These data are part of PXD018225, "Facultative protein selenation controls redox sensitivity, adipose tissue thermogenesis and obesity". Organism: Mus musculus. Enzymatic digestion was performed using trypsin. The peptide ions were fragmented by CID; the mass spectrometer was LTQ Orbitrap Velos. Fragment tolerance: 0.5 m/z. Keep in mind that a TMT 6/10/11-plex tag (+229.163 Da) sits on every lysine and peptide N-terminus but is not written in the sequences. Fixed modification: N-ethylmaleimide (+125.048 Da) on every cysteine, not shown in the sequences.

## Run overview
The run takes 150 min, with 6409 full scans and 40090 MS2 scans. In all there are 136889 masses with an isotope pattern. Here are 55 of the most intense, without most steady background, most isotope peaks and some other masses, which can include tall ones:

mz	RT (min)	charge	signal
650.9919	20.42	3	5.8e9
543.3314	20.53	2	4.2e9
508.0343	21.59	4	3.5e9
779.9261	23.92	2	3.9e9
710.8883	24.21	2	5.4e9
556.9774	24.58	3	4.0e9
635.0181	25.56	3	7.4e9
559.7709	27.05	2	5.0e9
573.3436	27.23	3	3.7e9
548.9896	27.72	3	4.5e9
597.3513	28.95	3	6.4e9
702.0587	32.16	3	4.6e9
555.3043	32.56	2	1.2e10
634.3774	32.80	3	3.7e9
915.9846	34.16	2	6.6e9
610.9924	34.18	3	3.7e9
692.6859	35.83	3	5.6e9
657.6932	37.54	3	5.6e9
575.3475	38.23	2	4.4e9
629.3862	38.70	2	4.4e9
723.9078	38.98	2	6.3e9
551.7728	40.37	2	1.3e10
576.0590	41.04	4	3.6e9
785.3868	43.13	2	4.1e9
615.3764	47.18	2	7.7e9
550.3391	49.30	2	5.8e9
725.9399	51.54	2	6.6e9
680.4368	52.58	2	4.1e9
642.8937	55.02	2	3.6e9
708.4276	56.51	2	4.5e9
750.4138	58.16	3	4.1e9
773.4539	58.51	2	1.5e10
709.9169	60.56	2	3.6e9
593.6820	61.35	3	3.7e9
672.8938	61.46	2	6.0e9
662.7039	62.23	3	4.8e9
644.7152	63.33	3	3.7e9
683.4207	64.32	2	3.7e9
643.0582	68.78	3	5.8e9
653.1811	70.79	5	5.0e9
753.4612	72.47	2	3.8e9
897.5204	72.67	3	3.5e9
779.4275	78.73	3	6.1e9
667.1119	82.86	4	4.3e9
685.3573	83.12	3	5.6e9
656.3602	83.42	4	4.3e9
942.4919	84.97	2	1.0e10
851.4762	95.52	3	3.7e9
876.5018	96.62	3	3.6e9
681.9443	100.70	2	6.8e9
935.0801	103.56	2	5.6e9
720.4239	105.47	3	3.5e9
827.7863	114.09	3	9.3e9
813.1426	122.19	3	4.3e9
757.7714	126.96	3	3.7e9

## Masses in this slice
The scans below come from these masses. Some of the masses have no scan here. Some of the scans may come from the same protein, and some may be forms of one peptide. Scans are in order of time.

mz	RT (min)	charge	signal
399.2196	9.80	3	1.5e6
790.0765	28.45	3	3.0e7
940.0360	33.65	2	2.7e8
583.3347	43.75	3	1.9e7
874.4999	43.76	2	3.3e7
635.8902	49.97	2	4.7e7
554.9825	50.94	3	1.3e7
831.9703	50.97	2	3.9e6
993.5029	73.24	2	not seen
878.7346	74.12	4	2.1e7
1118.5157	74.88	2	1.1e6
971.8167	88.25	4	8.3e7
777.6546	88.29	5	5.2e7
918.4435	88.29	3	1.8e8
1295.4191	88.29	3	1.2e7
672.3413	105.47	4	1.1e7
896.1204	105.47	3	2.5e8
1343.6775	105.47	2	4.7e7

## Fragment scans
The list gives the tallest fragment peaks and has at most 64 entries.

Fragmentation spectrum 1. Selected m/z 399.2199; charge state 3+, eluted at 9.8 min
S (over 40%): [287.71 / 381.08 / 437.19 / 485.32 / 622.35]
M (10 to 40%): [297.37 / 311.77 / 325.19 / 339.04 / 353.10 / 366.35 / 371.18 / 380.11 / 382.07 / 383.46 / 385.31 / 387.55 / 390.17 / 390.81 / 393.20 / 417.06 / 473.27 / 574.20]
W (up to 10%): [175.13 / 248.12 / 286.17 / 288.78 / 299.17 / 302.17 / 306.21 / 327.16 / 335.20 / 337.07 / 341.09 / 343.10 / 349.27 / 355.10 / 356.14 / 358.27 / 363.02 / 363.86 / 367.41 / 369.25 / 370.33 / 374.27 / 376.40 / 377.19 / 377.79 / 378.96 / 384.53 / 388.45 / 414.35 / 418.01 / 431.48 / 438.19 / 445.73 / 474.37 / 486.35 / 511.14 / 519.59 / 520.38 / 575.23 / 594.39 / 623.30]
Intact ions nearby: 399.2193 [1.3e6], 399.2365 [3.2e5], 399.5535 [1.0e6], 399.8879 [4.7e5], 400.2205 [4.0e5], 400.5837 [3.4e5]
Assignments: 175.13 [y(1)], 306.21 [y(2)], 437.19 [y(3)], 574.20 [y(4)], 287.71 [y(4)++], 356.14 [y(5)++], 343.10 [b(1)], 414.35 [b(2)], 485.32 [b(3)], 622.35 [b(4)], 311.77 [b(4)++], 380.11 [b(5)++], 445.73 [b(6)++], 511.14 [b(7)++], 438.19 [y(3) 13C], 486.35 [b(3) 13C], 575.23 [y(4) 13C], 623.30 [b(4) 13C]
Candidate: IAAHHMMR (prob. 99%)
From: CCR4-NOT transcription complex subunit 1 (Cnot1, Q6ZQ08)

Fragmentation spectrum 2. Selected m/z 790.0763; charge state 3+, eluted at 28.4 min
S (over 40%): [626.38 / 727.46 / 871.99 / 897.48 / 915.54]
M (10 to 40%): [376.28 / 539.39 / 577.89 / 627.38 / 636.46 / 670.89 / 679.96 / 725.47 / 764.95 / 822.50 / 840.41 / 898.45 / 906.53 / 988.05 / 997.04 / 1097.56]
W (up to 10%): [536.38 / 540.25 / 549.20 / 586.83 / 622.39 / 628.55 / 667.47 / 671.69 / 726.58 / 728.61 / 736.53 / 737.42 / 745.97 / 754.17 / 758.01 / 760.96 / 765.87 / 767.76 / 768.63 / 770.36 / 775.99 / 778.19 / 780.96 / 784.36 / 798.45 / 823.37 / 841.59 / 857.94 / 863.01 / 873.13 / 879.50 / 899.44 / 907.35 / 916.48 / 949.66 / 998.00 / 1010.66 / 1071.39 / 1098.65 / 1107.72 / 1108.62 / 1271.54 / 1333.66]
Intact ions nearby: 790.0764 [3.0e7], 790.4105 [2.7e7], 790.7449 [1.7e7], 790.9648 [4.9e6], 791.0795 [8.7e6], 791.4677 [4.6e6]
Assignments: 915.54 [y(5)], 1271.54 [y(8)], 636.46 [y(8)++], 679.96 [y(9)++], 736.53 [y(10)++], 897.48 [b(7)], 1010.66 [b(8)], 670.89 [b(11)++], 879.50 [b(7)-H2O], 727.46 [b(5) or b(12)++], 1097.56 [b(9) or b(16)++], 916.48 [y(5) 13C]
Candidate: MVLPGGLLSQDLWYCYR (prob. 98%)
From: BC035947 protein (BC035947, B2RQY6)

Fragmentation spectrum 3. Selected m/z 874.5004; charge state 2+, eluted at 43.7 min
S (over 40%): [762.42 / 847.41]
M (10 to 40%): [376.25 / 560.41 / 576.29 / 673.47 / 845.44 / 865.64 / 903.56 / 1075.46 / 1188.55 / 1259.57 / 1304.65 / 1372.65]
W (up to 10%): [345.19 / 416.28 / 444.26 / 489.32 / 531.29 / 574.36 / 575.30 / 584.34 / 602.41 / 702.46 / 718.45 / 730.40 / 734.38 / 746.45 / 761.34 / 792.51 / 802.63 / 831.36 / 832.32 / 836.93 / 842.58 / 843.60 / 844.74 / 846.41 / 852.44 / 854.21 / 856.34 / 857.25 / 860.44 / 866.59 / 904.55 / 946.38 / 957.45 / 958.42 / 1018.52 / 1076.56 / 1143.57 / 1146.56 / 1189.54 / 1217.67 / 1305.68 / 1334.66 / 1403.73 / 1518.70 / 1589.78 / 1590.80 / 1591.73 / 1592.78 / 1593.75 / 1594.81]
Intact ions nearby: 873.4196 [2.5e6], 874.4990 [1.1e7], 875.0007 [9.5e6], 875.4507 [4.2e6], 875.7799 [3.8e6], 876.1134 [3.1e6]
Assignments: 376.25 [y(1)], 489.32 [y(2)], 560.41 [y(3)], 673.47 [y(4)], 802.63 [y(5)], 903.56 [y(6)], 1018.52 [y(7)], 1146.56 [y(8)], 1217.67 [y(9)], 1304.65 [y(10)], 1403.73 [y(11)], 345.19 [b(1)], 444.26 [b(2)], 531.29 [b(3)], 602.41 [b(4)], 730.40 [b(5)], 845.44 [b(6)], 946.38 [b(7)], 1075.46 [b(8)], 1188.55 [b(9)], 1259.57 [b(10)], 1372.65 [b(11)], 584.34 [b(4)-H2O], 416.28 [a(2)], 574.36 [a(4)], 865.64 [precursor-H2O++], 846.41 [b(6) 13C], 904.55 [y(6) 13C], 1076.56 [b(8) 13C], 1189.54 [b(9) 13C], 1305.68 [y(10) 13C]
Candidate: DVSAQDTELALK (prob. 99%)
From: L-threonine aldolase (Tha1, Q6XPS7)

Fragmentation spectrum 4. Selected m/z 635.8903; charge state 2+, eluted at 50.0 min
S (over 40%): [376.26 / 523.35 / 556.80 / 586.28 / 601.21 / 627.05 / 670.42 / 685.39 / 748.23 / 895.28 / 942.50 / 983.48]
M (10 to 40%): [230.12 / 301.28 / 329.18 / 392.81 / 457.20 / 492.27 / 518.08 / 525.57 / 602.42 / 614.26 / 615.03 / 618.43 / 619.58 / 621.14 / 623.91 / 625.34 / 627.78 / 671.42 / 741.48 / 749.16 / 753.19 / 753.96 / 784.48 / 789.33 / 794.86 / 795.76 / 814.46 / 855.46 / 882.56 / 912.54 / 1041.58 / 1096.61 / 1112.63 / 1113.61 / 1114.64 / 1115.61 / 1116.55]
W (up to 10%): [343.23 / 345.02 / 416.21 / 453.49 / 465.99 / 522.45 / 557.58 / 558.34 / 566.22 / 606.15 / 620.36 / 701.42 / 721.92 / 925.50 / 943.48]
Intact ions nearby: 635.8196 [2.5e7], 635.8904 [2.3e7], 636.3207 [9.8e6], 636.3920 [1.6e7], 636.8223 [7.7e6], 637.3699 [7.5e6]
Assignments: 685.39 [y(6)], 343.23 [y(6)++], 814.46 [y(7)], 942.50 [y(8)], 329.18 [b(1)], 457.20 [b(2)], 784.48 [b(5)], 912.54 [b(6)], 983.48 [b(7)], 1096.61 [b(8)], 925.50 [y(8)-NH3], 301.28 [a(1)], 586.28 [y(5) or b(3)], 627.05 [precursor-H2O++], 943.48 [y(8) 13C]
Candidate: VQEVVQALR (prob. 99%)
From: Valine--tRNA ligase, mitochondrial (Vars2, Q3U2A8)

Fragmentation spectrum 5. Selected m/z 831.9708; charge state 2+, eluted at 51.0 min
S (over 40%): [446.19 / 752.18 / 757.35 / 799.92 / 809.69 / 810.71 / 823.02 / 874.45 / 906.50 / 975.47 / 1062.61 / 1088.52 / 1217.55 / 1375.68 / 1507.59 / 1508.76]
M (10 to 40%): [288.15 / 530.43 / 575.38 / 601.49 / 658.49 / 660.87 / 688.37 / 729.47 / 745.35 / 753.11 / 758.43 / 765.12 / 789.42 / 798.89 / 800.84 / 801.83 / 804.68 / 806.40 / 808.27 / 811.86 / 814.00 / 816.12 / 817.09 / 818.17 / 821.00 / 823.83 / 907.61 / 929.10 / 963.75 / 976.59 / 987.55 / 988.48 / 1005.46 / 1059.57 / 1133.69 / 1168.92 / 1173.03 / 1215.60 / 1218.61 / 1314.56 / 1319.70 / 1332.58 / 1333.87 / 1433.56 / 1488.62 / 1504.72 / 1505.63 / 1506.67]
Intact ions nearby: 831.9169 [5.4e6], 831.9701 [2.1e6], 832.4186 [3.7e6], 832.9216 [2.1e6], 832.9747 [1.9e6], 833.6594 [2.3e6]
Assignments: 288.15 [y(2)], 906.50 [y(8)], 1005.46 [y(9)], 1062.61 [y(10)], 1133.69 [y(11)], 1319.70 [y(12)], 757.35 [b(5)], 1375.68 [b(11)], 688.37 [b(11)++], 987.55 [y(9)-H2O], 729.47 [a(5)], 601.49 [y(5) or b(3)], 823.02 [precursor-H2O++], 758.43 [b(5) 13C], 907.61 [y(8) 13C], 988.48 [y(9)-H2O 13C]
Candidate: NWAGVPAHVVDLR (prob. 99%)
From: L-threonine aldolase (Tha1, Q6XPS7)

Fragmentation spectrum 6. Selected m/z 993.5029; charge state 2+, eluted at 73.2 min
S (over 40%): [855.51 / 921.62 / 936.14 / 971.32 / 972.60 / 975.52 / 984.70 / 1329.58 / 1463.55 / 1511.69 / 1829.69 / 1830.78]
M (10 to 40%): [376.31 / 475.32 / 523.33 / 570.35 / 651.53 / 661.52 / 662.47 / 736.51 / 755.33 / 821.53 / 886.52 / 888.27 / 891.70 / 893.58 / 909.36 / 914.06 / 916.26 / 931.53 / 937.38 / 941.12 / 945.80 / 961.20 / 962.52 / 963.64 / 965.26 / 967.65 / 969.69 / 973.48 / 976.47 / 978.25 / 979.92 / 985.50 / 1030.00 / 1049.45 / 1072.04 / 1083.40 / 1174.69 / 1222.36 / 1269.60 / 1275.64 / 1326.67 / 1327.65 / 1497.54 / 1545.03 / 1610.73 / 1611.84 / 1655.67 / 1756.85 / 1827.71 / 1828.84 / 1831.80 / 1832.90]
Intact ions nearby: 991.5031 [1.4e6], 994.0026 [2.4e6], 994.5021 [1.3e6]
Assignments: 376.31 [y(1)], 523.33 [y(2)], 651.53 [y(3)], 821.53 [y(5)], 1049.45 [y(6)], 1269.60 [y(8)], 1497.54 [y(9)], 1655.67 [y(11)], 1222.36 [b(8)], 1463.55 [b(10)], 1610.73 [b(11)], 909.36 [a(6)], 984.70 [precursor-H2O++], 1611.84 [b(11) 13C]
Candidate: TGTCGYCGLQFK (prob. 99%)
From: NADH dehydrogenase [ubiquinone] iron-sulfur protein 6, mitochondrial (Ndufs6, P52503)

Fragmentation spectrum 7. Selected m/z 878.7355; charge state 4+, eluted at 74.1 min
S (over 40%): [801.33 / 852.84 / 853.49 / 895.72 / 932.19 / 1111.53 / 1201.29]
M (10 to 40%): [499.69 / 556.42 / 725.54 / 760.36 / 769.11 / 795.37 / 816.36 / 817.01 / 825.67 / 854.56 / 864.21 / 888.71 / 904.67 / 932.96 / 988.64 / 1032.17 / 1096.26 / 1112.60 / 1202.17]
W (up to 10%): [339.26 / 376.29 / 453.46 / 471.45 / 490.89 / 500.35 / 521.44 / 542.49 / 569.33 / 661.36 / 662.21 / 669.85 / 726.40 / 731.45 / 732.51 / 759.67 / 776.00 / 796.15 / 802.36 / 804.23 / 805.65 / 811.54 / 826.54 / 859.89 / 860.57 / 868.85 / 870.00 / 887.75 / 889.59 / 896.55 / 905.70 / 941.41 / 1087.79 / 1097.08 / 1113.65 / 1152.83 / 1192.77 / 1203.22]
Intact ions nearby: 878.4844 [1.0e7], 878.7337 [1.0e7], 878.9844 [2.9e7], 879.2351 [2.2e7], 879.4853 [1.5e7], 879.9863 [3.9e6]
Assignments: 376.29 [y(1)], 453.46 [y(4)++], 776.00 [y(10)++], 852.84 [y(12)++], 932.19 [y(14)++], 988.64 [y(15)++], 1032.17 [y(16)++], 1096.26 [y(17)++], 1152.83 [y(18)++], 1201.29 [y(19)++], 801.33 [y(19)+++], 941.41 [b(7)], 499.69 [b(8)++], 1111.53 [b(9)], 556.42 [b(9)++], 661.36 [b(11)++], 825.67 [b(14)++], 868.85 [b(15)++], 904.67 [b(16)++], 816.36 [b(14)-H2O++], 895.72 [b(16)-H2O++], 725.54 [b(5) or b(12)++], 769.11 [b(13)++ or y(18)+++], 1112.60 [b(9) 13C]
Candidate: THSGLTDGIPLQSISAPGSGIWSDGKDK (prob. 99%)
From: CCR4-NOT transcription complex subunit 1 (Cnot1, Q6ZQ08)

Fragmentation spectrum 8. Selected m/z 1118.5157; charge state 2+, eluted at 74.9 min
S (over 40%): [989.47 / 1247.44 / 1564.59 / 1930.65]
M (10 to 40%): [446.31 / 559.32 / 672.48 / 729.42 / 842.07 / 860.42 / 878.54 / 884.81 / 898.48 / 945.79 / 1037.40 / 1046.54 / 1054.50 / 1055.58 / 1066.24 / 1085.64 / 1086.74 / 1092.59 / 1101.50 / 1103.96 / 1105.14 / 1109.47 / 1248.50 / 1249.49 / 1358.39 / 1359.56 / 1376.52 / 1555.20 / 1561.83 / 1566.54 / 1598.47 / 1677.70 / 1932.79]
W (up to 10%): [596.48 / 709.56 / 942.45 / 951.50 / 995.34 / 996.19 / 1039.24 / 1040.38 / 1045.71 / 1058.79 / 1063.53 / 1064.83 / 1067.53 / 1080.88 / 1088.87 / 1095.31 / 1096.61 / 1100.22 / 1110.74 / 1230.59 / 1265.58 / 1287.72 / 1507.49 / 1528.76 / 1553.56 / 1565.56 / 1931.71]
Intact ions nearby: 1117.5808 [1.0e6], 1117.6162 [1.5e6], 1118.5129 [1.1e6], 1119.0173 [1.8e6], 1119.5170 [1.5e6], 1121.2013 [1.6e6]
Assignments: 1063.53 [y(8)], 1247.44 [y(10)], 1376.52 [y(11)], 1507.49 [y(12)], 1564.59 [y(13)], 1677.70 [y(14)], 446.31 [b(2)], 559.32 [b(3)], 672.48 [b(4)], 729.42 [b(5)], 860.42 [b(6)], 989.47 [b(7)], 1230.59 [b(10)], 951.50 [y(16)-H2O++], 1109.47 [precursor-H2O++], 1248.50 [y(10) 13C], 1565.56 [y(13) 13C]
Candidate: SELLGMEPSGECEVDMR (prob. 99%)
From: Vesicle transport protein USE1 (Use1, Q9CQ56)

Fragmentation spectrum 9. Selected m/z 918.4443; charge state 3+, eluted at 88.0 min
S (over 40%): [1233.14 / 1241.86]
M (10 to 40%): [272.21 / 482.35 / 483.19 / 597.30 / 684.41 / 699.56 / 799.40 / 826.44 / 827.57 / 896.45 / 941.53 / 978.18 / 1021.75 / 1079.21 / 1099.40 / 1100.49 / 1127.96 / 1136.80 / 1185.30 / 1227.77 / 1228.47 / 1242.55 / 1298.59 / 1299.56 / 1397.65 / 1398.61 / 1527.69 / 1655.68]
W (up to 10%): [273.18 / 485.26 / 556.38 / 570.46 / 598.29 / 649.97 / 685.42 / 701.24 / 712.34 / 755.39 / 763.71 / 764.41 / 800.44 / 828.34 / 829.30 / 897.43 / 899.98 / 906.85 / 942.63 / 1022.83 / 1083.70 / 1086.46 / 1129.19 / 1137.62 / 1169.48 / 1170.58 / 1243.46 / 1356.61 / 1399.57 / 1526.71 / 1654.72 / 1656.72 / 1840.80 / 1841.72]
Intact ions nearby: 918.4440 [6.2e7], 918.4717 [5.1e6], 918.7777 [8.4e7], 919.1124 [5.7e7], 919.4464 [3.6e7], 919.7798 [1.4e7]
Assignments: 272.21 [y(2)], 482.35 [y(4)], 597.30 [y(5)], 712.34 [y(6)], 799.40 [y(7)], 1356.61 [y(11)], 906.85 [y(14)++], 485.26 [b(3)], 556.38 [b(4)], 684.41 [b(5)], 755.39 [b(6)], 826.44 [b(7)], 941.53 [b(8)], 1169.48 [b(9)], 1298.59 [b(10)], 1397.65 [b(11)], 699.56 [b(11)++], 1526.71 [b(12)], 763.71 [b(12)++], 1654.72 [b(13)], 1840.80 [b(14)], 978.18 [b(15)++], 1021.75 [b(16)++], 1079.21 [b(17)++], 1136.80 [b(18)++], 1185.30 [b(19)++], 1241.86 [b(20)++], 896.45 [y(8)-NH3], 1099.40 [y(9) or y(18)++], 1127.96 [b(18)-H2O++ or b(18)-NH3++], 598.29 [y(5) 13C], 685.42 [b(5) 13C], 800.44 [y(7) 13C], 897.43 [y(8)-NH3 13C], 942.63 [b(8) 13C], 1299.56 [b(10) 13C], 1841.72 [b(14) 13C]
Candidate: AALAQAADCEVEQWNSDDPIPR (prob. 99%)
From: Glyoxylate reductase/hydroxypyruvate reductase (Grhpr, Q91Z53)

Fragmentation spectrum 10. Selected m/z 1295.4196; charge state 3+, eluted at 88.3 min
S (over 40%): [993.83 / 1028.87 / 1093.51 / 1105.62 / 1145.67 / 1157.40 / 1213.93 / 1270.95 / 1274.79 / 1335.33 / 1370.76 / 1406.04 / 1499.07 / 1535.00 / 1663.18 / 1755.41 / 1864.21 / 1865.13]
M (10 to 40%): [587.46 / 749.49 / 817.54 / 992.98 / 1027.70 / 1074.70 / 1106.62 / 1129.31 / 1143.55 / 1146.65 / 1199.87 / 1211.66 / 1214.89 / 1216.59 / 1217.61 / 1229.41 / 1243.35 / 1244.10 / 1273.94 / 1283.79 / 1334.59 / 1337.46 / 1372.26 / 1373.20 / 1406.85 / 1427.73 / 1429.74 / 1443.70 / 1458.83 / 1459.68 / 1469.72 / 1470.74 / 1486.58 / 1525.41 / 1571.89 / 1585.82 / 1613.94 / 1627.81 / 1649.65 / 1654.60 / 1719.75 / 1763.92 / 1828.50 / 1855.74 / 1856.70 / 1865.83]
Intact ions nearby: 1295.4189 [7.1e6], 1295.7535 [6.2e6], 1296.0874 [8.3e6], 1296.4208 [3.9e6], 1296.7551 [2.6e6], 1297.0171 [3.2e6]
Assignments: 817.54 [y(6)], 1074.70 [y(9)], 1145.67 [y(10)], 1216.59 [y(11)], 1458.83 [y(13)], 1571.89 [y(14)], 1129.31 [y(18)++], 1229.41 [y(20)++], 1337.46 [y(22)++], 1429.74 [y(24)++], 1585.82 [y(27)++], 1649.65 [y(28)++], 587.46 [b(1)], 1027.70 [b(5)], 1211.66 [b(7)], 1427.73 [b(9)], 1627.81 [b(11)], 992.98 [b(12)++], 1028.87 [b(13)++], 1093.51 [b(14)++], 1157.40 [b(15)++], 1213.93 [b(16)++], 1270.95 [b(17)++], 1334.59 [b(18)++], 1370.76 [b(19)++], 1406.04 [b(20)++], 1663.18 [b(26)++], 1719.75 [b(27)++], 1755.41 [b(28)++], 1525.41 [b(23)-H2O++], 1499.07 [b(22)++ or b(10)], 1146.65 [y(10) 13C], 1217.61 [y(11) 13C], 1459.68 [y(13) 13C]
Candidate: KQAQILASEAEKAEQINQAAGEASAVLAK (prob. 99%)
From: Stomatin-like protein 2, mitochondrial (Stoml2, Q99JB2)

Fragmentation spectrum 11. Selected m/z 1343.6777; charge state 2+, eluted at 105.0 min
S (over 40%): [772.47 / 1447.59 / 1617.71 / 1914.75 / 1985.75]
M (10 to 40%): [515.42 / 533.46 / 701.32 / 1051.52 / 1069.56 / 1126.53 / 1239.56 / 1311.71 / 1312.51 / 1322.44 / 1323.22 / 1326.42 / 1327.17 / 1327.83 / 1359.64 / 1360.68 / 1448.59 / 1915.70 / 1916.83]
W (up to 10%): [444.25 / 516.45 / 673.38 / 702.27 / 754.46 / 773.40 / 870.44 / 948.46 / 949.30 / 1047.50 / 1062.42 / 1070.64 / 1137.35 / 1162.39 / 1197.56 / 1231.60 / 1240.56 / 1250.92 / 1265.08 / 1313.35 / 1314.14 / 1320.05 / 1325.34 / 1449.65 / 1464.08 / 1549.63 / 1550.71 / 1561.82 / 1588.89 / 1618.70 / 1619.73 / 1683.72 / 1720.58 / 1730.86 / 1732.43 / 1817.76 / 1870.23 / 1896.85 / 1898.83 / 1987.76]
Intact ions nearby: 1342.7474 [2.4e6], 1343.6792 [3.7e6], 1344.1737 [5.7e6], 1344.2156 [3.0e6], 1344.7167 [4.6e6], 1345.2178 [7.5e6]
Assignments: 948.46 [y(8)], 1162.39 [y(10)], 1447.59 [y(13)], 1617.71 [y(15)], 1730.86 [y(16)], 1817.76 [y(17)], 1914.75 [y(18)], 1985.75 [y(19)], 444.25 [b(2)], 515.42 [b(3)], 701.32 [b(4)], 772.47 [b(5)], 1069.56 [b(8)], 1126.53 [b(9)], 1239.56 [b(10)], 1231.60 [y(11)-H2O], 754.46 [b(5)-H2O], 1051.52 [b(8)-H2O], 673.38 [a(4)], 516.45 [b(3) 13C], 702.27 [b(4) 13C], 773.40 [b(5) 13C], 949.30 [y(8) 13C], 1070.64 [b(8) 13C], 1240.56 [b(10) 13C], 1448.59 [y(13) 13C], 1618.70 [y(15) 13C], 1915.70 [y(18) 13C]
Candidate: DVAWAPSIGLPTSTIASCSQDGR (prob. 99%)
From: Protein SEC13 homolog (Sec13, Q9D1M0)

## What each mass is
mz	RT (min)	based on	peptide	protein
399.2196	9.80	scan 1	IAAHHMMR	Cnot1
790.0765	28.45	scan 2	MVLPGGLLSQDLWYCYR	BC035947 protein (B2RQY6)
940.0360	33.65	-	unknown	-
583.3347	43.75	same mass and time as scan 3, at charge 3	DVSAQDTELALK	Tha1
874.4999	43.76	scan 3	DVSAQDTELALK	Tha1
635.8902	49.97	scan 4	VQEVVQALR	Vars2
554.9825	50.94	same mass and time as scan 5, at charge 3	NWAGVPAHVVDLR	Tha1
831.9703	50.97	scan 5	NWAGVPAHVVDLR	Tha1
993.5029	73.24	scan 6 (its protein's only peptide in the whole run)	TGTCGYCGLQFK	Ndufs6 (rests on one peptide)
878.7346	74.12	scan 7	THSGLTDGIPLQSISAPGSGIWSDGKDK	Cnot1
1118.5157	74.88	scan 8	SELLGMEPSGECEVDMR	Use1
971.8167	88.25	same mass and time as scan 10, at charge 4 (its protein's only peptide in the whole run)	KQAQILASEAEKAEQINQAAGEASAVLAK	Stoml2 (rests on one peptide)
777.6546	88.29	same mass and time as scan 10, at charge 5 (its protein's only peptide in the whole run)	KQAQILASEAEKAEQINQAAGEASAVLAK	Stoml2 (rests on one peptide)
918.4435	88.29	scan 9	AALAQAADCEVEQWNSDDPIPR	Grhpr
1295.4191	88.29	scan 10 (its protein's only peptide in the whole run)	KQAQILASEAEKAEQINQAAGEASAVLAK	Stoml2 (rests on one peptide)
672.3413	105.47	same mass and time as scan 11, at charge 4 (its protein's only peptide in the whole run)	DVAWAPSIGLPTSTIASCSQDGR	Sec13 (rests on one peptide)
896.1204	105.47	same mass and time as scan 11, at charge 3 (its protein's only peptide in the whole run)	DVAWAPSIGLPTSTIASCSQDGR	Sec13 (rests on one peptide)
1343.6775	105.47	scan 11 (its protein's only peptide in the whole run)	DVAWAPSIGLPTSTIASCSQDGR	Sec13 (rests on one peptide)

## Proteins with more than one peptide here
- Scans 1 and 7: 2 peptides of CCR4-NOT transcription complex subunit 1 (Cnot1, Q6ZQ08). These scans cover residues 300-327 and 1438-1445 of its 2375 residues.
- Scans 3 and 5: 2 peptides of L-threonine aldolase (Tha1, Q6XPS7). These scans cover residues 32-44 and 378-389 of its 400 residues.